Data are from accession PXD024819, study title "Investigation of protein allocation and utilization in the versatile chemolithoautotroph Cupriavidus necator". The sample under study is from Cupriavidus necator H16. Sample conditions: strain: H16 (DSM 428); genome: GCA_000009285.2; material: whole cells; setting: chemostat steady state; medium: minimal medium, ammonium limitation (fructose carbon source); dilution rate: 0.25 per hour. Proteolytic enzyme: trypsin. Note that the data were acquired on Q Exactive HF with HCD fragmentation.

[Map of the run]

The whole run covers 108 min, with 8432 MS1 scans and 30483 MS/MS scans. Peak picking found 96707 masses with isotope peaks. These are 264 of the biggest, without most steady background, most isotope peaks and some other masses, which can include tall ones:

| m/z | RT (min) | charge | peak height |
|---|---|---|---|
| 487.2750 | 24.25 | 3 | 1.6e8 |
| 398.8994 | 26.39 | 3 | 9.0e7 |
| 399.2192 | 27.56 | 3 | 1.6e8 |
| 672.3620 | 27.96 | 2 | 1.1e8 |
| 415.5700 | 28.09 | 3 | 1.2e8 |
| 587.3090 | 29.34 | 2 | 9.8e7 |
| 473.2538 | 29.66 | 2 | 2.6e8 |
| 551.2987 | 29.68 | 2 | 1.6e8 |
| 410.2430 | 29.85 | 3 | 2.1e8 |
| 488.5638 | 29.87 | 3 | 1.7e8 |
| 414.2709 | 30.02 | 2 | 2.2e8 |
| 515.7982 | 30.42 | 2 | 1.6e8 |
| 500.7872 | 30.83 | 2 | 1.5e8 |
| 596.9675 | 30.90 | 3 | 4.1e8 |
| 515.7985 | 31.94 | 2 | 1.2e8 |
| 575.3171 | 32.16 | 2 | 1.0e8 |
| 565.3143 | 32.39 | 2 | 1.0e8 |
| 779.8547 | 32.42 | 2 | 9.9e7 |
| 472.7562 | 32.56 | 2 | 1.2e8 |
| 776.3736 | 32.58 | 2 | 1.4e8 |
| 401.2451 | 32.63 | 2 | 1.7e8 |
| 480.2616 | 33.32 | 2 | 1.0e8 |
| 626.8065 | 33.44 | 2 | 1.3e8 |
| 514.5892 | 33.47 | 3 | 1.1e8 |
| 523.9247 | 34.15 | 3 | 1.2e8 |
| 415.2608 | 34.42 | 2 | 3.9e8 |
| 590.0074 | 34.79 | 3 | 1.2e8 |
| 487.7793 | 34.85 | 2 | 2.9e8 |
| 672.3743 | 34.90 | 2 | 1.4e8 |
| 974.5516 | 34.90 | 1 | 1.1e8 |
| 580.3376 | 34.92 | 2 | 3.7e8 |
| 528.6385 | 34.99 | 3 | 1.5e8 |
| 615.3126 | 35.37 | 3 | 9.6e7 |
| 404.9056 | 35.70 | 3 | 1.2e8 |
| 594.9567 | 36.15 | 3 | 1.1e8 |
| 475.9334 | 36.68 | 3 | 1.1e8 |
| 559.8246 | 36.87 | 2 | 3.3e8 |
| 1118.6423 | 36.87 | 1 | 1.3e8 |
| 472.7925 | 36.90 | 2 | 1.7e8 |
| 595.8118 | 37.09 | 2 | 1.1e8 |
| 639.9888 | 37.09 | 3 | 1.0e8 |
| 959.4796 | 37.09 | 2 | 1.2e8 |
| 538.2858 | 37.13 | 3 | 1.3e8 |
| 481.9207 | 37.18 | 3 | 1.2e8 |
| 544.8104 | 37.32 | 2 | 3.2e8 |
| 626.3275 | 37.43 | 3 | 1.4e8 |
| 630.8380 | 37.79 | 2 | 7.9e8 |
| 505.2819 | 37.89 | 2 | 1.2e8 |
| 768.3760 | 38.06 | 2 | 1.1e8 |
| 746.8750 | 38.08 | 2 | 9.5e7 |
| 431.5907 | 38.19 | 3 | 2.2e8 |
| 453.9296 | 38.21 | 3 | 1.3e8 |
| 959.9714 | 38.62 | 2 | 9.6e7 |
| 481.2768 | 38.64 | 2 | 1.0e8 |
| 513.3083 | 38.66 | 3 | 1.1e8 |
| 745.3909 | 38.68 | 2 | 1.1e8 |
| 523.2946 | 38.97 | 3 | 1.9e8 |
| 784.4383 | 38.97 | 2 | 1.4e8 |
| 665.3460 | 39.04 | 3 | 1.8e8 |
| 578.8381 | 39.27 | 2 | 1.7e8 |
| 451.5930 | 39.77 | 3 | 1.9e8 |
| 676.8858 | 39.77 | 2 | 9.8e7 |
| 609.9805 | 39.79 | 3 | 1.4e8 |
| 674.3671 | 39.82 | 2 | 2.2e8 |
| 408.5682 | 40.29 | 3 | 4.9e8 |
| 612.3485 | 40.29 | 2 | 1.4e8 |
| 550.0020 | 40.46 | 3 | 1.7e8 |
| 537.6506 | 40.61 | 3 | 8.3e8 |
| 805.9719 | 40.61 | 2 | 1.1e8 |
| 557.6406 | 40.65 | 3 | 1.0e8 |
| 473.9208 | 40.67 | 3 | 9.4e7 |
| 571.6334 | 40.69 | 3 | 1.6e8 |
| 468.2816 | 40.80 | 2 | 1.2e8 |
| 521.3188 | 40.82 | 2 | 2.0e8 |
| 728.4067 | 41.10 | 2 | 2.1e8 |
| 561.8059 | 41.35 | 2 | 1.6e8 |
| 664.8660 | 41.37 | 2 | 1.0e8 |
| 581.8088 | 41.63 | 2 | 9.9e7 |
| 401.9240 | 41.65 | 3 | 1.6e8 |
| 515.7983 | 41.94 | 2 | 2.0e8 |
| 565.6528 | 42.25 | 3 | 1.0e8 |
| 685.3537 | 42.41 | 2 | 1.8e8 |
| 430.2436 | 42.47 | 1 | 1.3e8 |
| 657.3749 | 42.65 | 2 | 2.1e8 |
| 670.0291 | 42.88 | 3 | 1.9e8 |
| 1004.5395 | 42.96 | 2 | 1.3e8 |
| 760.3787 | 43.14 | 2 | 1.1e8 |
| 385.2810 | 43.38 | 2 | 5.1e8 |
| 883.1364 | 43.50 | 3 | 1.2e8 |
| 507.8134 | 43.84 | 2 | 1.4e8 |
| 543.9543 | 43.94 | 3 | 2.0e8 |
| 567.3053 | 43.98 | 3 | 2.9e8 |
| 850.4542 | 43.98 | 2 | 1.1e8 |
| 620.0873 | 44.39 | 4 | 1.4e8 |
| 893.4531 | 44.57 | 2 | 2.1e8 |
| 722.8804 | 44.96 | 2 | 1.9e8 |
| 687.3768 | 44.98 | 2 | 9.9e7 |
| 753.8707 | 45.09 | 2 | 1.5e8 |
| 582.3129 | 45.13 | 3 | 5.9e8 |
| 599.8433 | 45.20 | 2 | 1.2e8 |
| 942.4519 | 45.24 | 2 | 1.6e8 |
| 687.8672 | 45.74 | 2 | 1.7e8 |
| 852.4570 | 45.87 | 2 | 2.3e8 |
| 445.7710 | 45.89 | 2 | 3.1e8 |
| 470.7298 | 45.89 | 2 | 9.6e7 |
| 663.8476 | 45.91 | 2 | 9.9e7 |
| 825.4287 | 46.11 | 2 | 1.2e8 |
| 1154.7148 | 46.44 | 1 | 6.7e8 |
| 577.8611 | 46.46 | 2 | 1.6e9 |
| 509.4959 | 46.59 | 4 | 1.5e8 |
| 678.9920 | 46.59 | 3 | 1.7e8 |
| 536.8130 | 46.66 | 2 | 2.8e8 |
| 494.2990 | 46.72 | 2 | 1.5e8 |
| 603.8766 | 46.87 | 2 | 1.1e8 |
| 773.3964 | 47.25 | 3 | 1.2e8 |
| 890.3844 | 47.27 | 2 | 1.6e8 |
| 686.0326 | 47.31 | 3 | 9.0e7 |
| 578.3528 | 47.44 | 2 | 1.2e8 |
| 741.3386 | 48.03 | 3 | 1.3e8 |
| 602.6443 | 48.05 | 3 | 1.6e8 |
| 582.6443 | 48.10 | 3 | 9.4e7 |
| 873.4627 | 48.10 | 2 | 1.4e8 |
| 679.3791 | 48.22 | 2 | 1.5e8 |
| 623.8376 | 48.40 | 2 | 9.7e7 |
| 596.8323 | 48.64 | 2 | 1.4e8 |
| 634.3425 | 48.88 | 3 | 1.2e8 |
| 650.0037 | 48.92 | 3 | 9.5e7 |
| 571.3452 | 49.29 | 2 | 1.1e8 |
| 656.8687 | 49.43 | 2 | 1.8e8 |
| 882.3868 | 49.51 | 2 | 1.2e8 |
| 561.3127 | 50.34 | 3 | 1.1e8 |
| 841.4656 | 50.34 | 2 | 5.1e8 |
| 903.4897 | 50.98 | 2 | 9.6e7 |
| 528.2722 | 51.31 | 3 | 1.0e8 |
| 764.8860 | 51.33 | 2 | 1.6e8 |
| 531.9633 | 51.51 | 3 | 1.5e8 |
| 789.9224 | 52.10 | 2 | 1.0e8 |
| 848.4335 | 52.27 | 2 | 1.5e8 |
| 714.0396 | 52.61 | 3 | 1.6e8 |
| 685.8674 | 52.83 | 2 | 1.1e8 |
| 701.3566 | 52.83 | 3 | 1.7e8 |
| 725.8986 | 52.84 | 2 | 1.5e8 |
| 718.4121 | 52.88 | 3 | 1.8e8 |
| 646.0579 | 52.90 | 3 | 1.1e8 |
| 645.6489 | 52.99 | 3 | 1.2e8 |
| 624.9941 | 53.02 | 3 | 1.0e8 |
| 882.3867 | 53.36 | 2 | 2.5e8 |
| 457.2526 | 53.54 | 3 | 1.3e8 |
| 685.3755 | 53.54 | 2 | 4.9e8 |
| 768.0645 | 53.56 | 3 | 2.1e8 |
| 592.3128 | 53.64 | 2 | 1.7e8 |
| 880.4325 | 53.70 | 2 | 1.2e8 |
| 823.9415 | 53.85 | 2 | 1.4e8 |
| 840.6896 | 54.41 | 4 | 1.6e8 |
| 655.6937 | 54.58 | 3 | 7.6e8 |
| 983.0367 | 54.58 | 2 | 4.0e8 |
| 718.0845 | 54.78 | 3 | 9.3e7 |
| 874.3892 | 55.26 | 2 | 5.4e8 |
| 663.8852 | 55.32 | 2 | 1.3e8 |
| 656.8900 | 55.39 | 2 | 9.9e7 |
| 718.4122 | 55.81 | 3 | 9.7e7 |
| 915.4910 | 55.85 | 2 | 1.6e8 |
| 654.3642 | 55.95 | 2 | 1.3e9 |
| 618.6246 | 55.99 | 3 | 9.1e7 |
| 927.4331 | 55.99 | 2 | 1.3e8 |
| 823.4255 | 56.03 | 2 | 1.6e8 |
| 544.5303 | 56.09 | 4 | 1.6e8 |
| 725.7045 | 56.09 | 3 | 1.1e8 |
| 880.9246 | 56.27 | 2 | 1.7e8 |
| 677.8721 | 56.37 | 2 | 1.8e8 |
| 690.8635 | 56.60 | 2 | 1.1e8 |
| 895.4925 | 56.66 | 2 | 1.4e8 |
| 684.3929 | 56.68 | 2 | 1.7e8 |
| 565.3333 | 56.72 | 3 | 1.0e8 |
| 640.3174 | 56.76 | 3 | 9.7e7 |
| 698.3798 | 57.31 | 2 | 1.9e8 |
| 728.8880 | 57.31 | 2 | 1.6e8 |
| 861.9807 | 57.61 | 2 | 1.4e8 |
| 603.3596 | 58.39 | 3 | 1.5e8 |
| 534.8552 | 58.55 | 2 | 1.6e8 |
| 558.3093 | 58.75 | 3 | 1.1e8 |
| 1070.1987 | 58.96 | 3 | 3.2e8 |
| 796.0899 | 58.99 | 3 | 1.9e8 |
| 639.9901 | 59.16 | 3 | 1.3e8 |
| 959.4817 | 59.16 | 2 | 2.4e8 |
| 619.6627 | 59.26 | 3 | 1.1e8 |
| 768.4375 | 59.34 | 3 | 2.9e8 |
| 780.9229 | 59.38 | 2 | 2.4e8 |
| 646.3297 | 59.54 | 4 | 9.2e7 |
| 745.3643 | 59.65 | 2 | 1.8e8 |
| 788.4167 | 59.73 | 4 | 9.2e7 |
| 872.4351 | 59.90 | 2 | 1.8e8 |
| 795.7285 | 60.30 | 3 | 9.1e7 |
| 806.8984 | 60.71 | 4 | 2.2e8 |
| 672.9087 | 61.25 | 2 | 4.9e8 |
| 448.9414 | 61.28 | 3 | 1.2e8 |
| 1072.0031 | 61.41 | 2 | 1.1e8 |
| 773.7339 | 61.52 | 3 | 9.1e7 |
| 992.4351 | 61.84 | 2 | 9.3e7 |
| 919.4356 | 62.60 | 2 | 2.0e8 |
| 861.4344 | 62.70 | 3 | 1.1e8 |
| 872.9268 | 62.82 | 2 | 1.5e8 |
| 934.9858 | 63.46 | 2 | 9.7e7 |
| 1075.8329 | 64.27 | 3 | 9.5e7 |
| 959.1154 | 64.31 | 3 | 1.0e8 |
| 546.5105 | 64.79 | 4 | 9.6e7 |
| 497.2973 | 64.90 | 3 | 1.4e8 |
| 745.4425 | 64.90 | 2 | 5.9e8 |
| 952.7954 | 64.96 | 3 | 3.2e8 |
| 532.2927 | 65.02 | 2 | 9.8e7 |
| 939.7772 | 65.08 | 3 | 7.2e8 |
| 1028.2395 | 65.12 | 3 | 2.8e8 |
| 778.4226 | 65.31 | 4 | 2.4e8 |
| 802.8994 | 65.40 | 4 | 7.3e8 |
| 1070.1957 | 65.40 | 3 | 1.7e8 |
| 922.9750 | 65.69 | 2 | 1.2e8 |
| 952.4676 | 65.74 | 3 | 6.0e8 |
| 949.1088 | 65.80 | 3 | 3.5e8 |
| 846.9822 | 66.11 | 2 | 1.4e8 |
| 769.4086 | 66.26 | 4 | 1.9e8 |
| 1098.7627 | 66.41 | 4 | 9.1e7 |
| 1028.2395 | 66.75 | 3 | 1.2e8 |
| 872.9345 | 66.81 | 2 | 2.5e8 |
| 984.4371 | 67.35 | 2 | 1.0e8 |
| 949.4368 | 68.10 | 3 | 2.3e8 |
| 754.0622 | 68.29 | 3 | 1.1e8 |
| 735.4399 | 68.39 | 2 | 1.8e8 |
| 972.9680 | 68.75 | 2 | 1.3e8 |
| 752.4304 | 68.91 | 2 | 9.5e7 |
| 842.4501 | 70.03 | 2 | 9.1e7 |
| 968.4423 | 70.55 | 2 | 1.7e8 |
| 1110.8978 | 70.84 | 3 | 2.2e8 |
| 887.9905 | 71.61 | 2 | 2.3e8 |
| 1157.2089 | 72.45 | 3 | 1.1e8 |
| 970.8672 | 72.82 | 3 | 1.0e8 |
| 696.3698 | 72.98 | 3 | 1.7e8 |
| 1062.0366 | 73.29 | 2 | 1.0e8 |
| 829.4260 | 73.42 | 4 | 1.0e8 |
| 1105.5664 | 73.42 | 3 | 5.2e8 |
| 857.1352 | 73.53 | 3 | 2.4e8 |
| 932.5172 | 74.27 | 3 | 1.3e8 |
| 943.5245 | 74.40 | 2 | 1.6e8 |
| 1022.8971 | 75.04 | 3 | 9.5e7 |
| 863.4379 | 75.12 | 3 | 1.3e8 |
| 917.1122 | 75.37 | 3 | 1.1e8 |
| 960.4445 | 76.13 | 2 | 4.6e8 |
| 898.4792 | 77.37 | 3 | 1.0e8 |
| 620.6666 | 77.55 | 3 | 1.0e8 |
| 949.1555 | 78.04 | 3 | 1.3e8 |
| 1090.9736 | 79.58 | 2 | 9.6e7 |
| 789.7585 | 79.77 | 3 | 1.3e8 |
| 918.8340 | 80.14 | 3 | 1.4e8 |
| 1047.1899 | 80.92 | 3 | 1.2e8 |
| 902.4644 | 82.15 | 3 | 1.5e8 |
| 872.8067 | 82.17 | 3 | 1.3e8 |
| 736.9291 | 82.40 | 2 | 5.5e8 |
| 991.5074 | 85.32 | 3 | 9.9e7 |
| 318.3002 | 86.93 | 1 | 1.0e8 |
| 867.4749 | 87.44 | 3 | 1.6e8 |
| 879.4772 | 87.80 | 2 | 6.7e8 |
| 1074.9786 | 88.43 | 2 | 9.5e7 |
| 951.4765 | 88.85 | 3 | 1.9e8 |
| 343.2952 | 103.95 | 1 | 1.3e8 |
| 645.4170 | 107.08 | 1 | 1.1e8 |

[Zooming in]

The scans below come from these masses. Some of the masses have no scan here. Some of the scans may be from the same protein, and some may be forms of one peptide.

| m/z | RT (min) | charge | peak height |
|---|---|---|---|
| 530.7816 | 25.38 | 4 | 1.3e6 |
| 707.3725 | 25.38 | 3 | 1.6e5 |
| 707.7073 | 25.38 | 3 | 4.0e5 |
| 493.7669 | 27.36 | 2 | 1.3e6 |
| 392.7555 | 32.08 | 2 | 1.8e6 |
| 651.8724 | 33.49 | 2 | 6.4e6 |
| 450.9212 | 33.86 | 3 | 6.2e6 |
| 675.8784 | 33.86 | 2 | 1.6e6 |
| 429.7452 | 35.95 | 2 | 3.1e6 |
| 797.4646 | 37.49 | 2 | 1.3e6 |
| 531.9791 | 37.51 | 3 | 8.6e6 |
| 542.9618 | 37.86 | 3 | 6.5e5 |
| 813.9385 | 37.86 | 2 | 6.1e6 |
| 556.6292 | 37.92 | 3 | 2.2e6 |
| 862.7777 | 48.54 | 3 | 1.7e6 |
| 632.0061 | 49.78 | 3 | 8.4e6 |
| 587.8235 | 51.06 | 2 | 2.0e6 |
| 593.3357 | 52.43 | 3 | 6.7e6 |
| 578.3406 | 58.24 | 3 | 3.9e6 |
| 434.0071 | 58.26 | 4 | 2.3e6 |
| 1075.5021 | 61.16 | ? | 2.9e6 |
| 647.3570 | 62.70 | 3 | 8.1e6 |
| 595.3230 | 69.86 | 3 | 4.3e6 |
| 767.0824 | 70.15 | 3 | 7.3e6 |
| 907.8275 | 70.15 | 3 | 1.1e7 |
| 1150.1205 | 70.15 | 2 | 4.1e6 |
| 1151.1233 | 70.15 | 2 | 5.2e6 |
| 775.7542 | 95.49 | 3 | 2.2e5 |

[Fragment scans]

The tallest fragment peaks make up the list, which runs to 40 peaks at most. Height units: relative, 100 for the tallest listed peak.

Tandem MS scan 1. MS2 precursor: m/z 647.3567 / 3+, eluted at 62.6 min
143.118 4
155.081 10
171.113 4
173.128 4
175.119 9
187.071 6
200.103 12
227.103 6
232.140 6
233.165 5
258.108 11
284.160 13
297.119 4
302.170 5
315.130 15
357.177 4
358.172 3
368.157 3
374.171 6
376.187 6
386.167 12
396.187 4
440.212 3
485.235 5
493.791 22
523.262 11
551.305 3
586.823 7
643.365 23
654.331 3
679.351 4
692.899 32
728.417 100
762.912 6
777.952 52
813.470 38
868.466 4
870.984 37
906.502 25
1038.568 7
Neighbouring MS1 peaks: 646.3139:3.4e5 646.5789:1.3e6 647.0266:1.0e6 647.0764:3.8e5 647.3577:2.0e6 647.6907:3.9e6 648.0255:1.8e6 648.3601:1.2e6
Fragment assignments: 175.12 [y1 +R], 493.79 [y9²⁺], 551.31 [y10²⁺ +D], 586.82 [y11²⁺ +A], 643.37 [y12²⁺ +I], 692.90 [y13²⁺ +V], 728.42 [y14²⁺ +A], 777.95 [y15²⁺ +V], 813.47 [y16²⁺ +A], 870.98 [y17²⁺ +D], 906.50 [y18²⁺ +A], 200.10 [b3 +GAA], 315.13 [b4 +D], 386.17 [b5 +A], 485.24 [b6 +V], 297.12 [b4-H2O], 368.16 [b5-H2O], 358.17 [a5], 143.12 [internal AV-CO], 171.11 [internal AV], 187.07 [internal AD], 258.11 [internal AAD], 357.18 [internal ADAV]
Candidate: GAADAVAVIADALGSEVVRR
Match confidence: secure, 99%
Other possibilities: none close
Source protein: Response regulator (H16_A3117, Q0K729)

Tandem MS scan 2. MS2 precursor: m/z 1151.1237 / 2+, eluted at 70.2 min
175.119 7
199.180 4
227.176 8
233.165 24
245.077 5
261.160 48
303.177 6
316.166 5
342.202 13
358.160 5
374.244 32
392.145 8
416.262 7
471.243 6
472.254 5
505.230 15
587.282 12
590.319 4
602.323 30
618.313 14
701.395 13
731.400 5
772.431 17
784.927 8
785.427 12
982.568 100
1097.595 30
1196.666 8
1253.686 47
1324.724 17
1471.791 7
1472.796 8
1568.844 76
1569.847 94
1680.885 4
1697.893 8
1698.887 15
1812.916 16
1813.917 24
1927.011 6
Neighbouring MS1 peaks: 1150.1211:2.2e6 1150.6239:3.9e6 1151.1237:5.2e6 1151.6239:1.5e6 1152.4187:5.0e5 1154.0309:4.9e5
Fragment assignments: 175.12 [y1 +R], 303.18 [y2 +Q], 416.26 [y3 +I], 602.32 [y5 +GE], 701.40 [y6 +V], 772.43 [y7 +A], 982.57 [y9 +PI], 1097.60 [y10 +D], 1196.67 [y11 +V], 1253.69 [y12 +G], 1324.72 [y13 +A], 1471.79 [y14 +F], 1568.84 [y15 +P], 784.93 [y15²⁺], 1812.92 [y17 +DE], 261.16 [b2 +FI], 374.24 [b3 +L], 731.40 [b6 +LDE], 590.32 [y11-NH3²⁺], 233.17 [a2], 199.18 [internal IL-CO], 227.18 [internal IL], 245.08 [internal DE], 316.17 [internal PFA], 342.20 [internal LLD], 358.16 [internal LDE], 471.24 [internal LLDE], 472.25 [internal PFAGV], 587.28 [internal PFAGVD], 785.43 [y15²⁺ 13C], 1472.80 [y14 13C], 1569.85 [y15 13C], 1813.92 [y17 13C]
Candidate: FILLDEPFAGVDPIAVGEIQR with an M+2 precursor
Match confidence: secure, 99%
Other possibilities: none close
Source protein: Lipopolysaccharide export system ATP-binding protein LptB (lptB, A0AAE6DEW5)

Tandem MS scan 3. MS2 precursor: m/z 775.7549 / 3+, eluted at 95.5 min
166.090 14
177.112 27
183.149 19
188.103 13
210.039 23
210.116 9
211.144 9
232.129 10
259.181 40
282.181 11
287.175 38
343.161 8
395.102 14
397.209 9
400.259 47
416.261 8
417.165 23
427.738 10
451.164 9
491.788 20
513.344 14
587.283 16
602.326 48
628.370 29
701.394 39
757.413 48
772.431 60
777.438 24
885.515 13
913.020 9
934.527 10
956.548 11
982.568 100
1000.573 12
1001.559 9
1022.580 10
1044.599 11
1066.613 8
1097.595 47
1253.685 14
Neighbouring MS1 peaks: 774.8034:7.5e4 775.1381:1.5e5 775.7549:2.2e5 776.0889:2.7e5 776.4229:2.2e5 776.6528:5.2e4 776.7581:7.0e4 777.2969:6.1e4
Fragment assignments: 416.26 [y3 +IQR], 602.33 [y5 +GE], 701.39 [y6 +V], 772.43 [y7 +A], 885.52 [y8 +I], 982.57 [y9 +P], 491.79 [y9²⁺], 1097.60 [y10 +D], 1253.69 [y12 +GV], 287.18 [b2 +[Delta:H(2)C(2)]-FI], 400.26 [b3 +L], 513.34 [b4 +L], 628.37 [b5 +D], 757.41 [b6 +E], 259.18 [a2], 183.15 [internal PI-CO], 211.14 [internal PI], 282.18 [internal PIA], 343.16 [internal AGVD], 397.21 [internal DPIA], 587.28 [internal PFAGVD]
Candidate: [Delta:H(2)C(2)]-FILLDEPFAGVDPIAVGEIQR
Match confidence: probable, 90%
Other possibilities: none close
Source protein: Lipopolysaccharide export system ATP-binding protein LptB (lptB, A0AAE6DEW5)

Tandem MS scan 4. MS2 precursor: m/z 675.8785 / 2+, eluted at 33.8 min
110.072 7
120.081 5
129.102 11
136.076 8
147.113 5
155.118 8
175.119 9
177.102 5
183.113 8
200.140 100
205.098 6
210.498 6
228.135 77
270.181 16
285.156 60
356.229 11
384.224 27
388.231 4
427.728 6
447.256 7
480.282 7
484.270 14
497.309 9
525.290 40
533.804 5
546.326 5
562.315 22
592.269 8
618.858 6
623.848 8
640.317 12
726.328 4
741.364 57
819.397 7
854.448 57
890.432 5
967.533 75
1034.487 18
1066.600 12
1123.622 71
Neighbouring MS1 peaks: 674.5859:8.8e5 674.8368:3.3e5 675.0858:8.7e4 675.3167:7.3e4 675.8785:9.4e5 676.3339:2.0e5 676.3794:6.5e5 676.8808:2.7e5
Fragment assignments: 175.12 [y1 +R], 388.23 [y3 +NV], 525.29 [y4 +H], 640.32 [y5 +D], 741.36 [y6 +T], 854.45 [y7 +I], 427.73 [y7²⁺], 967.53 [y8 +L], 484.27 [y8²⁺], 1066.60 [y9 +V], 533.80 [y9²⁺], 1123.62 [y10 +G], 562.32 [y10²⁺], 618.86 [y11²⁺ +I], 228.14 [b2 +NI], 285.16 [b3 +G], 384.22 [b4 +V], 497.31 [b5 +L], 480.28 [b5-NH3], 200.14 [a2], 356.23 [a4], 270.18 [internal IGV], 110.07 [imm(H)]
Candidate: NIGVLITDHNVR
Match confidence: secure, 99%
Other possibilities: none close
Source protein: Lipopolysaccharide export system ATP-binding protein LptB (lptB, A0AAE6DEW5)

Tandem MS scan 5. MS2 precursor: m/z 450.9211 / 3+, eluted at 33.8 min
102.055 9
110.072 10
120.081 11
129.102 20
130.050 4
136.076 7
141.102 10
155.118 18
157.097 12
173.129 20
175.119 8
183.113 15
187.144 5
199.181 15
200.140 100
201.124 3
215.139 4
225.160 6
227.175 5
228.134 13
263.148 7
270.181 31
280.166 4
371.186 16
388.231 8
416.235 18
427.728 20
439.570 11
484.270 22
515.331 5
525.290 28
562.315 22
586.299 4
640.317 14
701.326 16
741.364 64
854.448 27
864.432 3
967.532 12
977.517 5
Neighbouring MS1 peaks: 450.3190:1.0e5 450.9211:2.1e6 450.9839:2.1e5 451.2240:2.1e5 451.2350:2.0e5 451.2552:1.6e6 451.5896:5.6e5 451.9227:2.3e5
Same neutral mass as scan 4, in a different charge state and at about the same time. The peaks in common include that scan's y4, y5, y6, y7, y7²⁺, y8, y8²⁺ and y10²⁺.
Fragment assignments: 175.12 [y1 +R], 388.23 [y3 +NV], 525.29 [y4 +H], 263.15 [y4²⁺], 640.32 [y5 +D], 741.36 [y6 +T], 371.19 [y6²⁺], 854.45 [y7 +I], 427.73 [y7²⁺], 967.53 [y8 +L], 484.27 [y8²⁺], 562.32 [y10²⁺ +GV], 228.13 [b2 +NI], 200.14 [a2], 129.10 [internal GV-CO], 157.10 [internal GV], 187.14 [internal IT-CO], 199.18 [internal LI-CO], 215.14 [internal IT], 227.18 [internal LI], 270.18 [internal IGV], 110.07 [imm(H)]
Candidate: NIGVLITDHNVR
Match confidence: secure, 99%
Other possibilities: none close
Source protein: Lipopolysaccharide export system ATP-binding protein LptB (lptB, A0AAE6DEW5)

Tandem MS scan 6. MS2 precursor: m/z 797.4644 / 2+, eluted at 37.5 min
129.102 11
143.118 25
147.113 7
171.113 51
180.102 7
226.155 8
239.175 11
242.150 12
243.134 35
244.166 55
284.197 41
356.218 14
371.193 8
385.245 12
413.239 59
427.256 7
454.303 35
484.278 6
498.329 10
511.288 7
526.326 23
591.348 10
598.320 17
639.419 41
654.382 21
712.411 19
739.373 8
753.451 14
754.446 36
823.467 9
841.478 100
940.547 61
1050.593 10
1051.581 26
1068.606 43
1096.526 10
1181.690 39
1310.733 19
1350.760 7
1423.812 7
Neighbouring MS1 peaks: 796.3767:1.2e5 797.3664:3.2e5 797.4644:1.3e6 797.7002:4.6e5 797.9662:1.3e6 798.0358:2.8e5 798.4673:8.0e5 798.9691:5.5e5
Fragment assignments: 147.11 [y1 +K], 244.17 [y2 +P], 454.30 [y4 +PL], 639.42 [y6 +GK], 754.45 [y7 +N[Deamidated]], 841.48 [y8 +S], 940.55 [y9 +V], 1068.61 [y10 +Q], 1181.69 [y11 +L], 591.35 [y11²⁺], 1310.73 [y12 +E], 1423.81 [y13 +L], 712.41 [y13²⁺], 171.11 [b2 +AV], 284.20 [b3 +L], 413.24 [b4 +E], 526.33 [b5 +L], 654.38 [b6 +Q], 753.45 [b7 +V], 1350.76 [b13], 129.10 [y1-H2O], 226.16 [y2-H2O], 1050.59 [y10-H2O], 1051.58 [y10-NH3], 143.12 [a2], 385.25 [a4], 498.33 [a5], 242.15 [internal LQ], 243.13 [internal LE], 356.22 [internal LEL], 371.19 [internal ELQ], 484.28 [internal LELQ]
Candidate: AVLELQVSN[Deamidated]GKPLPK
Match confidence: secure, 99%
Other possibilities: none close
Source protein: Lipopolysaccharide export system ATP-binding protein LptB (lptB, A0AAE6DEW5)

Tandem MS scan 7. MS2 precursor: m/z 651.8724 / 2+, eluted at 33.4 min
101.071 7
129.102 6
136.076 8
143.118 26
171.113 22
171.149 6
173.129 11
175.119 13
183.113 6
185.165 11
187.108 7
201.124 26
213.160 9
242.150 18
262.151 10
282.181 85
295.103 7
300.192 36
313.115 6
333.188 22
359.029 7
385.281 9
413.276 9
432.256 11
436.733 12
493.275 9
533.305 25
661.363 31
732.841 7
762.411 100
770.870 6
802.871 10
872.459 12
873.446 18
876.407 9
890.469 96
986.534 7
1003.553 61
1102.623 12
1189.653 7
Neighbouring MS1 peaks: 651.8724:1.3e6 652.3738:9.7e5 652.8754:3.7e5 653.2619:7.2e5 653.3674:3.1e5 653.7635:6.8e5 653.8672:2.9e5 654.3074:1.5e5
Fragment assignments: 175.12 [y1 +R], 262.15 [y2 +S], 333.19 [y3 +A], 432.26 [y4 +V], 533.31 [y5 +T], 661.36 [y6 +Q], 762.41 [y7 +T], 890.47 [y8 +Q], 1003.55 [y9 +L], 1102.62 [y10 +V], 1189.65 [y11 +S], 201.12 [b2 +LS], 300.19 [b3 +V], 413.28 [b4 +L], 872.46 [y8-H2O], 873.45 [y8-NH3], 436.73 [y8-H2O²⁺], 986.53 [y9-NH3], 493.28 [y9-H2O²⁺], 183.11 [b2-H2O], 282.18 [b3-H2O], 173.13 [a2], 385.28 [a4], 143.12 [internal VA-CO], 171.11 [internal VA], 185.17 [internal VL-CO], 187.11 [internal SV], 213.16 [internal VL], 242.15 [internal LQ], 101.07 [imm(Q)]
Candidate: LSVLQTQTVASR
Match confidence: secure, 99%
Other possibilities: none close
Source protein: Response regulator (H16_A3117, Q0K729)

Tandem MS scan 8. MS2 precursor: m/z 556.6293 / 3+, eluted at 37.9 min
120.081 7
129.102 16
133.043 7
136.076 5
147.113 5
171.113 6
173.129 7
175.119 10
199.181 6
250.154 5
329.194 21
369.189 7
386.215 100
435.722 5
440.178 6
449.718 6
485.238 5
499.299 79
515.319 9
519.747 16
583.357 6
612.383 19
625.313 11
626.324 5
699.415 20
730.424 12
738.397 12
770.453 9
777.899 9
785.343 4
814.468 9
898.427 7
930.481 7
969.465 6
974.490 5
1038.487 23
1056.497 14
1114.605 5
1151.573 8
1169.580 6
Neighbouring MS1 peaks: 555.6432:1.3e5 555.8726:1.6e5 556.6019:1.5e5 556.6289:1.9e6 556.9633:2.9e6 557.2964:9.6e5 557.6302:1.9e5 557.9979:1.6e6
Fragment assignments: 175.12 [y1 +R], 329.19 [y3 +PG], 386.22 [y4 +G], 499.30 [y5 +I], 250.15 [y5²⁺], 612.38 [y6 +L], 699.42 [y7 +S], 770.45 [y8 +A], 930.48 [y9 +C[Carbamidomethyl]], 1114.61 [y11 +AL], 777.90 [y15²⁺], 171.11 [b2 +IG], 625.31 [b6], 738.40 [b7 +L], 898.43 [b8 +C[Carbamidomethyl]], 449.72 [b8²⁺], 969.47 [b9 +A], 485.24 [b9²⁺], 1056.50 [b10 +S], 1169.58 [b11 +L], 369.19 [y4-NH3], 1038.49 [b10-H2O], 519.75 [b10-H2O²⁺], 1151.57 [b11-H2O], 133.04 [imm(C(cam))]
Candidate: IGM[Oxidation]VHALC[Carbamidomethyl]ASLIGPGR
Match confidence: secure, 99%
Other possibilities: none close
Source protein: Response regulator (H16_A3117, Q0K729)

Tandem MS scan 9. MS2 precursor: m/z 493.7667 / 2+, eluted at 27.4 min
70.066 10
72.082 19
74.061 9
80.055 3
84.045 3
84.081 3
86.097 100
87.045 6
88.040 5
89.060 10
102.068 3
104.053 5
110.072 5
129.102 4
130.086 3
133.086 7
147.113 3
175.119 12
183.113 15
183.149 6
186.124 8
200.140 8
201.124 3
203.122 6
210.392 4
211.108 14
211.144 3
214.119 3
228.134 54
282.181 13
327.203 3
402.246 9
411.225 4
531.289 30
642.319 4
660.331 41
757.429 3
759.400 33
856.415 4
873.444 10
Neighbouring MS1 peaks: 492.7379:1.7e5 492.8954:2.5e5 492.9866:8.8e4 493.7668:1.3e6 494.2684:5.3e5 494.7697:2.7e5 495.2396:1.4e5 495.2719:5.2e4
Fragment assignments: 175.12 [y1 +R], 402.25 [y3 +NI], 531.29 [y4 +E], 660.33 [y5 +E], 759.40 [y6 +V], 873.44 [y7 +N], 228.13 [b2 +LN], 327.20 [b3 +V], 642.32 [y5-H2O], 856.42 [y7-NH3], 211.11 [b2-NH3], 200.14 [a2], 186.12 [internal NV-CO], 214.12 [internal NV], 72.08 [imm(V)], 84.05 [imm(E-H2O)], 86.10 [imm(L/I)]
Candidate: LNVEENIR
Match confidence: secure, 99%
Other possibilities: none close
Source protein: Lipopolysaccharide export system ATP-binding protein LptB (lptB, A0AAE6DEW5)

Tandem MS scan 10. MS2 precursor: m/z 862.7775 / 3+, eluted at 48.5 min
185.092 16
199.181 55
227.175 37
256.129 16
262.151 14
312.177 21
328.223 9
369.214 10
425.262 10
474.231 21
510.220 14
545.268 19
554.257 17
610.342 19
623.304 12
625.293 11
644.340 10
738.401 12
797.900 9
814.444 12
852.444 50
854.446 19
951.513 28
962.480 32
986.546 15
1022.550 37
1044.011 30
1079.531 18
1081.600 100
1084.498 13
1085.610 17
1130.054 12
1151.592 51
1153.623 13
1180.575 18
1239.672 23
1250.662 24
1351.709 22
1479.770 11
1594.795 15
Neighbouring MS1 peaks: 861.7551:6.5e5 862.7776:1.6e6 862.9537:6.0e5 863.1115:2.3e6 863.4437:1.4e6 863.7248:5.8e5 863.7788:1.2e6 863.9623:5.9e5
Fragment assignments: 312.18 [y2 +HR], 425.26 [y3 +I], 610.34 [y5 +GQ], 738.40 [y6 +Q], 852.44 [y7 +N], 951.51 [y8 +V], 1022.55 [y9 +A], 1151.59 [y10 +E], 1250.66 [y11 +V], 1351.71 [y12 +T], 1479.77 [y13 +Q], 1594.80 [y14 +D], 797.90 [y14²⁺], 854.45 [y15²⁺ +L], 962.48 [y17²⁺ +SE], 1044.01 [y18²⁺ +Y], 1079.53 [y19²⁺ +A], 1130.05 [y20²⁺ +T], 1180.58 [y21²⁺ +T], 227.18 [b2 +IL], 328.22 [b3 +T], 199.18 [a2]
Candidate: ILTTAYSELDQTVEAVNQGQIHR
Match confidence: secure, 99%
Other possibilities: none close
Source protein: Response regulator (H16_A3117, Q0K729)

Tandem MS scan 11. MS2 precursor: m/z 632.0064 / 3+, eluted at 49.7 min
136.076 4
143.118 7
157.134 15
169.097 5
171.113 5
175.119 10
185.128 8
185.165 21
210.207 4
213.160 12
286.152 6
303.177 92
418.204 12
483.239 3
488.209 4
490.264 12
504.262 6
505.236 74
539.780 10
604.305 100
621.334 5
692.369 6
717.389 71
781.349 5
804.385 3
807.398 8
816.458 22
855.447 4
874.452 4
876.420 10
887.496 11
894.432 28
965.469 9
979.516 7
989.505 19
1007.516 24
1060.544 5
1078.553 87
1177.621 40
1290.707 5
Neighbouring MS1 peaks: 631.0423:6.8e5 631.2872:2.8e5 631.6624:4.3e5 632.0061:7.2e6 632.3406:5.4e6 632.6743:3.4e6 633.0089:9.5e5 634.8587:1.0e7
Fragment assignments: 175.12 [y1 +R], 303.18 [y2 +Q], 418.20 [y3 +D], 505.24 [y4 +S], 604.31 [y5 +V], 717.39 [y6 +L], 816.46 [y7 +V], 887.50 [y8 +A], 855.45 [y16²⁺], 185.13 [b2 +AL], 621.33 [b6], 692.37 [b7 +A], 807.40 [b8 +D], 894.43 [b9 +S], 1007.52 [b10 +L], 504.26 [b10²⁺], 1078.55 [b11 +A], 539.78 [b11²⁺], 1177.62 [b12 +V], 1290.71 [b13 +L], 286.15 [y2-NH3], 488.21 [y4-NH3], 876.42 [b9-H2O], 989.51 [b10-H2O], 1060.54 [b11-H2O], 157.13 [a2], 979.52 [a10], 143.12 [internal AV-CO], 171.11 [internal AV], 185.17 [internal VL-CO], 213.16 [internal VL]
Candidate: ALLDAHADSLAVLVSDQR
Match confidence: secure, 99%
Other possibilities: none close
Source protein: Response regulator (H16_A3117, Q0K729)

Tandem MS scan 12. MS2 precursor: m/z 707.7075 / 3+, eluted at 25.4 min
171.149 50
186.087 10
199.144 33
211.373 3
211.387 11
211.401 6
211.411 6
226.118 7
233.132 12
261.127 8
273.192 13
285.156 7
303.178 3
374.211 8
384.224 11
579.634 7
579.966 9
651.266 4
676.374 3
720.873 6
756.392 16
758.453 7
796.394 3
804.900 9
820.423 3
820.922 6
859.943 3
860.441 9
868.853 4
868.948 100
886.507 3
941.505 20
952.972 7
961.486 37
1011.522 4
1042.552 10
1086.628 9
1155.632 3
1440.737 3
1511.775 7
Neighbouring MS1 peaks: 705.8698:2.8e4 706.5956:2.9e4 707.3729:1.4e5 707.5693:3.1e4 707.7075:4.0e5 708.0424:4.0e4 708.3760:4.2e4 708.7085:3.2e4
Fragment assignments: 758.45 [y6], 886.51 [y7 +Q], 1086.63 [y9 +SL], 1440.74 [y12 +GC[Carbamidomethyl]H], 720.87 [y12²⁺], 1511.78 [y13 +A], 756.39 [y13²⁺], 820.42 [y14²⁺ +Q], 868.95 [y15²⁺ +P], 961.49 [y17²⁺ +GQ], 199.14 [b2 +VV], 384.22 [b4 +GQ], 859.94 [y15-H2O²⁺], 860.44 [y15-NH3²⁺], 952.97 [y17-NH3²⁺], 171.15 [a2], 186.09 [internal GQ], 226.12 [internal QP], 285.16 [internal VGQ], 651.27 [internal PQAGC[Carbamidomethyl]H], 820.92 [y14²⁺ 13C]
Candidate: VVGQPQAGC[Carbamidomethyl]HSLQLEVNRK with an M+1 precursor
Match confidence: probable, 90%
Other possibilities: none close
Source protein: N-formylglutamate amidohydrolase (hutG2, Q0KCM1)

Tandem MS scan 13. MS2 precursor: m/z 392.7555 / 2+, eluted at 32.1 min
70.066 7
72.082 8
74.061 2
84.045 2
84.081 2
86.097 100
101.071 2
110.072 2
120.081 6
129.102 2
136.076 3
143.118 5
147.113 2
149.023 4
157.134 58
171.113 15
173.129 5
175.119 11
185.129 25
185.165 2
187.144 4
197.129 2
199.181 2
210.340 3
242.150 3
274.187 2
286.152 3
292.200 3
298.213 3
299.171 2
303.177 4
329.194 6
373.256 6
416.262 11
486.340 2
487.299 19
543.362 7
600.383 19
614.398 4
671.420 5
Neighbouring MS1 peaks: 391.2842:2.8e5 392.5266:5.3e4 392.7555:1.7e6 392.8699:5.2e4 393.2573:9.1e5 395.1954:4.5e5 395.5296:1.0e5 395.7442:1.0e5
Fragment assignments: 175.12 [y1 +R], 274.19 [y2 +V], 373.26 [y3 +V], 486.34 [y4 +L], 543.36 [y5 +G], 614.40 [y6 +A], 671.42 [y7 +G], 171.11 [b2 +LG], 242.15 [b3 +A], 299.17 [b4 +G], 143.12 [a2], 72.08 [imm(V)], 86.10 [imm(L/I)]
Candidate: LGAGLVVR
Match confidence: secure, 99%
Other possibilities: none close
Source protein: Altronate dehydratase (H16_B0321, Q0K4F3)

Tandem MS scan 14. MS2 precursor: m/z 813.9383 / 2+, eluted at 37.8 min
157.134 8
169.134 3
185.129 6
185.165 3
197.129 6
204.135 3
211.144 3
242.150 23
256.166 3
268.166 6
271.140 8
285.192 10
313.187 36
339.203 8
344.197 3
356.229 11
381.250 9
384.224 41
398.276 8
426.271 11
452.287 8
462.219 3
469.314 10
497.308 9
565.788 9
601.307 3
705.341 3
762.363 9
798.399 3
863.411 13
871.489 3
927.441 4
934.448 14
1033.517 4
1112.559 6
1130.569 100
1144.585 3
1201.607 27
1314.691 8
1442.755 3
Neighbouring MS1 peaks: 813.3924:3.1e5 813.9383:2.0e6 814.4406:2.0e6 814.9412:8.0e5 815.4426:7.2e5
Fragment assignments: 204.14 [y2 +GK], 462.22 [y4 +EE], 705.34 [y7 +GSV], 762.36 [y8 +G], 863.41 [y9 +T], 934.45 [y10 +A], 1033.52 [y11 +V], 1130.57 [y12 +P], 565.79 [y12²⁺], 1201.61 [y13 +A], 601.31 [y13²⁺], 1314.69 [y14 +L], 1442.76 [y16 +GA], 185.13 [b2 +AI], 242.15 [b3 +G], 313.19 [b4 +A], 426.27 [b5 +L], 497.31 [b6 +A], 1112.56 [y12-H2O], 157.13 [a2], 285.19 [a4], 398.28 [a5], 469.31 [a6], 169.13 [internal PV-CO], 197.13 [internal PV], 256.17 [internal ALA], 268.17 [internal APV], 339.20 [internal APVA], 381.25 [internal LAPV]
Candidate: AIGALAPVATGGSVEEGK
Match confidence: secure, 99%
Other possibilities: none close
Source protein: Response regulator (H16_A3117, Q0K729)

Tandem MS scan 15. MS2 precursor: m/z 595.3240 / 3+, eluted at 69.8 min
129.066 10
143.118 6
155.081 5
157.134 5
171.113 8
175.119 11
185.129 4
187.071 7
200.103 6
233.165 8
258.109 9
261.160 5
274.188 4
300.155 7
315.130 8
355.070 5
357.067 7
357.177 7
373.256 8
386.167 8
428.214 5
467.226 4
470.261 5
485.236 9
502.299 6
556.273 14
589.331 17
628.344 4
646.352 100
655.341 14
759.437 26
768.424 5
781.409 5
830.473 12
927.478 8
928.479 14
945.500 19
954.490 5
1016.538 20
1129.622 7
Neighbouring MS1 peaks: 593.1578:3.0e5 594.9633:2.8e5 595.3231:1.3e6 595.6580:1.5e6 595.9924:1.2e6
Against scan 1, this peptide measures about 156.10 Da lighter. The peaks in common include that scan's b3, b4, b5, b6 and y1.
Fragment assignments: 175.12 [y1 +R], 274.19 [y2 +V], 373.26 [y3 +V], 502.30 [y4 +E], 589.33 [y5 +S], 646.35 [y6 +G], 759.44 [y7 +L], 830.47 [y8 +A], 945.50 [y9 +D], 1016.54 [y10 +A], 1129.62 [y11 +I], 129.07 [b2 +GA], 200.10 [b3 +A], 315.13 [b4 +D], 386.17 [b5 +A], 485.24 [b6 +V], 556.27 [b7 +A], 655.34 [b8 +V], 768.42 [b9 +I], 954.49 [b11 +AD], 628.34 [y6-H2O], 928.48 [y9-NH3], 467.23 [b6-H2O], 143.12 [internal AV-CO], 157.13 [internal IA-CO], 171.11 [internal AV], 185.13 [internal IA], 187.07 [internal AD], 258.11 [internal AAD], 300.16 [internal IAD], 357.18 [internal ADAV]
Candidate: GAADAVAVIADALGSEVVR
Match confidence: secure, 99%
Other possibilities: none close
Source protein: Response regulator (H16_A3117, Q0K729)

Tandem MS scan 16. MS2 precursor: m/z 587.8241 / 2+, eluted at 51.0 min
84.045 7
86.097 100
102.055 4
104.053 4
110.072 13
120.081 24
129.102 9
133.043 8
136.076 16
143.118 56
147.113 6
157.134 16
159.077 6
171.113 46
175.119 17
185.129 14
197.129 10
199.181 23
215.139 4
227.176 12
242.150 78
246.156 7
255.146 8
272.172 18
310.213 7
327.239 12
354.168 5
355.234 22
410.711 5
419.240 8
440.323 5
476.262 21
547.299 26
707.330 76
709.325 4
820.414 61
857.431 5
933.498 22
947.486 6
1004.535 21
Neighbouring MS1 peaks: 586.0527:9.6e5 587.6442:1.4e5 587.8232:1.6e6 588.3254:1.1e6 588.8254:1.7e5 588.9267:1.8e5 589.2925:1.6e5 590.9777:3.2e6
Fragment assignments: 175.12 [y1 +R], 272.17 [y2 +P], 419.24 [y3 +F], 476.26 [y4 +G], 547.30 [y5 +A], 707.33 [y6 +C[Carbamidomethyl]], 354.17 [y6²⁺], 820.41 [y7 +L], 410.71 [y7²⁺], 933.50 [y8 +L], 1004.54 [y9 +A], 171.11 [b2 +GI], 242.15 [b3 +A], 355.23 [b4 +L], 255.15 [y2-NH3], 143.12 [a2], 327.24 [a4], 157.13 [internal IA-CO], 185.13 [internal IA], 199.18 [internal LL-CO], 227.18 [internal LL], 86.10 [imm(L/I)], 120.08 [imm(F)], 133.04 [imm(C(cam))]
Candidate: GIALLC[Carbamidomethyl]AGFPR
Match confidence: secure, 99%
Other possibilities: none close
Source protein: N-formylglutamate amidohydrolase (hutG2, Q0KCM1)

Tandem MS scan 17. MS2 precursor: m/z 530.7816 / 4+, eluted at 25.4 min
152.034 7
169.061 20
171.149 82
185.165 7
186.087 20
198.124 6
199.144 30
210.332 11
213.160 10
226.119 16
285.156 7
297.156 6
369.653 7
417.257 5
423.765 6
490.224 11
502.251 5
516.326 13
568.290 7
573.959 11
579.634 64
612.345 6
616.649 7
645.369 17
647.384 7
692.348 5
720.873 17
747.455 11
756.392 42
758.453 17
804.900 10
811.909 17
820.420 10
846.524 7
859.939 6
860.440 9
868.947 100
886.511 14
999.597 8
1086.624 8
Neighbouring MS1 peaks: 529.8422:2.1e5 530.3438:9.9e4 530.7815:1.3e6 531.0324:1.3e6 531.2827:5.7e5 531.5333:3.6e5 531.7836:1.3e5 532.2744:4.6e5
Fragment assignments: 417.26 [y3 +NRK], 516.33 [y4 +V], 645.37 [y5 +E], 758.45 [y6 +L], 886.51 [y7 +Q], 999.60 [y8 +L], 1086.62 [y9 +S], 612.35 [y10²⁺ +H], 720.87 [y12²⁺ +GC[Carbamidomethyl]], 756.39 [y13²⁺ +A], 820.42 [y14²⁺ +Q], 868.95 [y15²⁺ +P], 579.63 [y15³⁺], 199.14 [b2 +VV], 811.91 [y14-NH3²⁺], 859.94 [y15-H2O²⁺], 860.44 [y15-NH3²⁺], 171.15 [a2], 186.09 [internal GQ], 198.12 [internal QP-CO], 226.12 [internal QP], 285.16 [internal VGQ], 297.16 [internal PQA]
Candidate: VVGQPQAGC[Carbamidomethyl]HSLQLEVNRK
Match confidence: secure, 99%
Other possibilities: none close
Source protein: N-formylglutamate amidohydrolase (hutG2, Q0KCM1)

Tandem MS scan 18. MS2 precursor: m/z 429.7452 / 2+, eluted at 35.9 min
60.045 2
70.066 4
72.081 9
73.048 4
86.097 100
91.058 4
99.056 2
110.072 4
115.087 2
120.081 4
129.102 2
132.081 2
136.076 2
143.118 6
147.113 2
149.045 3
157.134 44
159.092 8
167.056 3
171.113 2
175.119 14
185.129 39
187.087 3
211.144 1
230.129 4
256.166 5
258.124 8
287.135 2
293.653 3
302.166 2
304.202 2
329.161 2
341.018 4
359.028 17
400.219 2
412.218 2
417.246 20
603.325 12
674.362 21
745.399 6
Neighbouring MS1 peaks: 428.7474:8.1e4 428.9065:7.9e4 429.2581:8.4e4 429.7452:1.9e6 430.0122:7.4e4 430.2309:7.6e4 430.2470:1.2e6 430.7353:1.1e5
Fragment assignments: 175.12 [y1 +R], 417.25 [y3 +IE], 603.33 [y4 +W], 302.17 [y4²⁺], 674.36 [y5 +A], 745.40 [y6 +A], 185.13 [b2 +LA], 256.17 [b3 +A], 287.14 [y2-NH3], 400.22 [y3-NH3], 293.65 [y4-NH3²⁺], 157.13 [a2], 230.13 [internal AW-CO], 258.12 [internal AW], 329.16 [internal AAW], 86.10 [imm(L/I)], 159.09 [imm(W)]
Candidate: LAAWIER
Match confidence: secure, 99%
Other possibilities: none close
Source protein: Response regulator (H16_A3117, Q0K729)

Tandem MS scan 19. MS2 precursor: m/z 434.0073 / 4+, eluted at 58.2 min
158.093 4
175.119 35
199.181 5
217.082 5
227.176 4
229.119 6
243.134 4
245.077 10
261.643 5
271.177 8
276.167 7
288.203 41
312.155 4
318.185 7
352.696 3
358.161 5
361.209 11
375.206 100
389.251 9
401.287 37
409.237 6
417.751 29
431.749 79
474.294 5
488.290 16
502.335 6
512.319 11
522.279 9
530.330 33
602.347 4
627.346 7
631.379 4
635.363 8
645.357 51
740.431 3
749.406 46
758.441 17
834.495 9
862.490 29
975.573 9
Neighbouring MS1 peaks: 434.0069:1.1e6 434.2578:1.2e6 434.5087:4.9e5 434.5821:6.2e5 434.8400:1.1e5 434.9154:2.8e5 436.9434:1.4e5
Fragment assignments: 175.12 [y1 +R], 288.20 [y2 +L], 401.29 [y3 +L], 530.33 [y4 +E], 645.36 [y5 +D], 758.44 [y6 +L], 522.28 [b4], 261.64 [b4²⁺], 635.36 [b5 +L], 318.19 [b5²⁺], 749.41 [b6 +N], 375.21 [b6²⁺], 862.49 [b7 +L], 431.75 [b7²⁺], 975.57 [b8 +L], 488.29 [b8²⁺], 602.35 [b10²⁺ +LD], 158.09 [y1-NH3], 271.18 [y2-NH3], 512.32 [y4-H2O], 627.35 [y5-H2O], 740.43 [y6-H2O], 834.50 [a7], 199.18 [internal LL-CO], 217.08 [internal DE-CO], 227.18 [internal LL], 229.12 [internal DL], 243.13 [internal EL], 245.08 [internal DE], 358.16 [internal LDE]
Candidate: LRHDLNLLLDELLR
Match confidence: secure, 99%
Other possibilities: none close
Source protein: N-formylglutamate amidohydrolase (hutG2, Q0KCM1)

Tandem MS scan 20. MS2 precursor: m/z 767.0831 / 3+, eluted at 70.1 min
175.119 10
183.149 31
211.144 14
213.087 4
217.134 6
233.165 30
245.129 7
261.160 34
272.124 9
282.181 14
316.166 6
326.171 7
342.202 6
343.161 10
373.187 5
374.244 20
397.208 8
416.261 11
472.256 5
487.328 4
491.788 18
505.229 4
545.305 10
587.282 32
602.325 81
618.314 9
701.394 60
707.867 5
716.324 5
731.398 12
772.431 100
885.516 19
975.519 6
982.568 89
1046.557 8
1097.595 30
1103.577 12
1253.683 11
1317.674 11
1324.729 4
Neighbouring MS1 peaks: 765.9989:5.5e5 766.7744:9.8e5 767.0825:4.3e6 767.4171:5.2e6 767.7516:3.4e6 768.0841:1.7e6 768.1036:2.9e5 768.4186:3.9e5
Against scan 3, the neutral mass is about 26.02 Da lighter. Recurring here: that scan's y5, y6, y7, y8, y9, y9²⁺, y10 and y12. Moved by the same mass: scan 3's b2 to 261.16, b3 to 374.24, b4 to 487.33, b6 to 731.40.
Fragment assignments: 175.12 [y1 +R], 416.26 [y3 +IQ], 545.31 [y4 +E], 602.33 [y5 +G], 701.39 [y6 +V], 772.43 [y7 +A], 885.52 [y8 +I], 982.57 [y9 +P], 491.79 [y9²⁺], 1097.60 [y10 +D], 1253.68 [y12 +GV], 1324.73 [y13 +A], 261.16 [b2 +FI], 374.24 [b3 +L], 487.33 [b4 +L], 731.40 [b6 +DE], 975.52 [b8 +PF], 1046.56 [b9 +A], 1103.58 [b10 +G], 1317.67 [b12 +VD], 233.17 [a2], 183.15 [internal PI-CO], 211.14 [internal PI], 213.09 [internal DP], 217.13 [internal PF-CO], 245.13 [internal PF], 272.12 [internal GVD], 282.18 [internal PIA], 316.17 [internal PFA], 326.17 [internal DPI], 342.20 [internal LLD], 343.16 [internal AGVD], 373.19 [internal PFAG], 397.21 [internal DPIA], 472.26 [internal PFAGV], 587.28 [internal PFAGVD]
Candidate: FILLDEPFAGVDPIAVGEIQR
Match confidence: secure, 99%
Other possibilities: none close
Source protein: Lipopolysaccharide export system ATP-binding protein LptB (lptB, A0AAE6DEW5)

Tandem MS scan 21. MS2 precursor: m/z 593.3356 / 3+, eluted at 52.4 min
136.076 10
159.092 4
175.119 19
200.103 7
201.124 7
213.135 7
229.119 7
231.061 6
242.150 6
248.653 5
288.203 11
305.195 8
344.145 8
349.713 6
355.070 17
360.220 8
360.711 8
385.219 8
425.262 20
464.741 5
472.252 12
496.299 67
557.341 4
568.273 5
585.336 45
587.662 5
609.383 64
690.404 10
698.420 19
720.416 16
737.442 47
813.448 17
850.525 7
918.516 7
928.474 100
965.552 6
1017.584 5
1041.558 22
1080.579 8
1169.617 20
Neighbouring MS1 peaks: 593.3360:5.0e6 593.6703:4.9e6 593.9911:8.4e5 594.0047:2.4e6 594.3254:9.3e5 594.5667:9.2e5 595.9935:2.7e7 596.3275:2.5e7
Fragment assignments: 175.12 [y1 +R], 288.20 [y2 +L], 425.26 [y3 +H], 213.14 [y3²⁺], 496.30 [y4 +A], 248.65 [y4²⁺], 609.38 [y5 +I], 305.20 [y5²⁺], 737.44 [y6 +Q], 850.53 [y7 +L], 965.55 [y8 +D], 1080.58 [y9 +D], 385.22 [b3 +RLD], 472.25 [b4 +S], 585.34 [b5 +L], 698.42 [b6 +L], 349.71 [b6²⁺], 813.45 [b7 +D], 928.47 [b8 +D], 464.74 [b8²⁺], 1041.56 [b9 +L], 1169.62 [b10 +Q], 720.42 [y6-NH3], 360.71 [y6-NH3²⁺], 557.34 [a5], 587.66 [prec-NH3³⁺], 201.12 [internal SL], 229.12 [internal LD], 231.06 [internal DD], 242.15 [internal LQ], 344.15 [internal LDD]
Candidate: RLDSLLDDLQIAHLR
Match confidence: secure, 99%
Other possibilities: none close
Source protein: Lipopolysaccharide export system ATP-binding protein LptB (lptB, A0AAE6DEW5)

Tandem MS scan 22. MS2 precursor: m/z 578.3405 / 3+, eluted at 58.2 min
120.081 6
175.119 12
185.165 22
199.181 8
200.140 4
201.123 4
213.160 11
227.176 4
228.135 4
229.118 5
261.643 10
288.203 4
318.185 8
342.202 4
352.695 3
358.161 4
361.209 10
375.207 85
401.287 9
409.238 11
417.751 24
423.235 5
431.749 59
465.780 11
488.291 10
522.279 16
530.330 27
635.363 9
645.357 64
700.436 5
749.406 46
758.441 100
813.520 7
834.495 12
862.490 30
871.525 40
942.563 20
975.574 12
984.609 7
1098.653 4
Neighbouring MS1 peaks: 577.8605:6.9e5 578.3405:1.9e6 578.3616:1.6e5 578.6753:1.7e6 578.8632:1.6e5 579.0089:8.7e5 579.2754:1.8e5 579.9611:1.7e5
Same neutral mass as scan 19, in a different charge state and at about the same time. Shared peaks include scan 19's b8, b8²⁺, y1, y2, y3, y4, y5 and y6.
Fragment assignments: 175.12 [y1 +R], 288.20 [y2 +L], 401.29 [y3 +L], 530.33 [y4 +E], 645.36 [y5 +D], 758.44 [y6 +L], 871.53 [y7 +L], 984.61 [y8 +L], 1098.65 [y9 +N], 522.28 [b4], 261.64 [b4²⁺], 635.36 [b5 +L], 318.19 [b5²⁺], 749.41 [b6 +N], 375.21 [b6²⁺], 862.49 [b7 +L], 431.75 [b7²⁺], 975.57 [b8 +L], 488.29 [b8²⁺], 423.24 [b7-NH3²⁺], 834.50 [a7], 199.18 [internal LL-CO], 200.14 [internal LN-CO], 201.12 [internal DL-CO], 227.18 [internal LL], 228.14 [internal LN], 229.12 [internal DL], 342.20 [internal LLD], 358.16 [internal LDE]
Candidate: LRHDLNLLLDELLR
Match confidence: secure, 99%
Other possibilities: none close
Source protein: N-formylglutamate amidohydrolase (hutG2, Q0KCM1)

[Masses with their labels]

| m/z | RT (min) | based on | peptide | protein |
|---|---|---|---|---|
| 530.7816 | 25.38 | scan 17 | VVGQPQAGC[Carbamidomethyl]HSLQLEVNRK | hutG2 |
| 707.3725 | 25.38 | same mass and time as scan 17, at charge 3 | VVGQPQAGC[Carbamidomethyl]HSLQLEVNRK | hutG2 |
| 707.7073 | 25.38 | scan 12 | VVGQPQAGC[Carbamidomethyl]HSLQLEVNRK with an M+1 precursor | hutG2 |
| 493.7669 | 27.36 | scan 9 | LNVEENIR | lptB |
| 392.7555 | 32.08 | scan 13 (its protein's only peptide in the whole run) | LGAGLVVR | Altronate dehydratase (Q0K4F3) (rests on one peptide) |
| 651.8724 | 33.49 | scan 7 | LSVLQTQTVASR | Response regulator (Q0K729) |
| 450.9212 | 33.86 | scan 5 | NIGVLITDHNVR | lptB |
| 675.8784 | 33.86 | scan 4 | NIGVLITDHNVR | lptB |
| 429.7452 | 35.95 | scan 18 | LAAWIER | Response regulator (Q0K729) |
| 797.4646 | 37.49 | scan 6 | AVLELQVSN[Deamidated]GKPLPK | lptB |
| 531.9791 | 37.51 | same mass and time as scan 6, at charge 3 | AVLELQVSN[Deamidated]GKPLPK | lptB |
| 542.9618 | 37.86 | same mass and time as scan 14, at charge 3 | AIGALAPVATGGSVEEGK | Response regulator (Q0K729) |
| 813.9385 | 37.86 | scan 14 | AIGALAPVATGGSVEEGK | Response regulator (Q0K729) |
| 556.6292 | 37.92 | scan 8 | IGM[Oxidation]VHALC[Carbamidomethyl]ASLIGPGR | Response regulator (Q0K729) |
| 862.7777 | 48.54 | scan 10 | ILTTAYSELDQTVEAVNQGQIHR | Response regulator (Q0K729) |
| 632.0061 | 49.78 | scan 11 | ALLDAHADSLAVLVSDQR | Response regulator (Q0K729) |
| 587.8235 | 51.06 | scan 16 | GIALLC[Carbamidomethyl]AGFPR | hutG2 |
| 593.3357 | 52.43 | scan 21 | RLDSLLDDLQIAHLR | lptB |
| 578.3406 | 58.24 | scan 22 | LRHDLNLLLDELLR | hutG2 |
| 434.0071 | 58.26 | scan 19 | LRHDLNLLLDELLR | hutG2 |
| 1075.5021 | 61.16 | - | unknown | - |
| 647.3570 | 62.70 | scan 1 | GAADAVAVIADALGSEVVRR | Response regulator (Q0K729) |
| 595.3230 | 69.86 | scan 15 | GAADAVAVIADALGSEVVR | Response regulator (Q0K729) |
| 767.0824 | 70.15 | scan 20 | FILLDEPFAGVDPIAVGEIQR | lptB |
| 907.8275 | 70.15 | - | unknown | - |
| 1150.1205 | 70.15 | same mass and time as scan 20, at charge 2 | FILLDEPFAGVDPIAVGEIQR | lptB |
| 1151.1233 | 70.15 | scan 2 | FILLDEPFAGVDPIAVGEIQR with an M+2 precursor | lptB |
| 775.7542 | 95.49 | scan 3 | [Delta:H(2)C(2)]-FILLDEPFAGVDPIAVGEIQR | lptB |

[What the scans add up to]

- Scans 1, 7, 8, 10, 11, 14, 15 and 18: 8 peptides of Response regulator (H16_A3117, Q0K729). These scans cover residues 30-65, 88-110, 146-173, 234-253 and 324-330 of its 335 residues.
- Scans 2, 3, 4, 5, 6, 9, 20 and 21: 5 peptides of Lipopolysaccharide export system ATP-binding protein LptB (lptB, A0AAE6DEW5). These scans cover residues 114-136, 142-156, 183-203 and 212-223 of its 266 residues.
- Scans 12, 16, 17, 19 and 22: 3 peptides of N-formylglutamate amidohydrolase (hutG2, Q0KCM1). These scans cover residues 70-80, 237-255 and 272-285 of its 295 residues.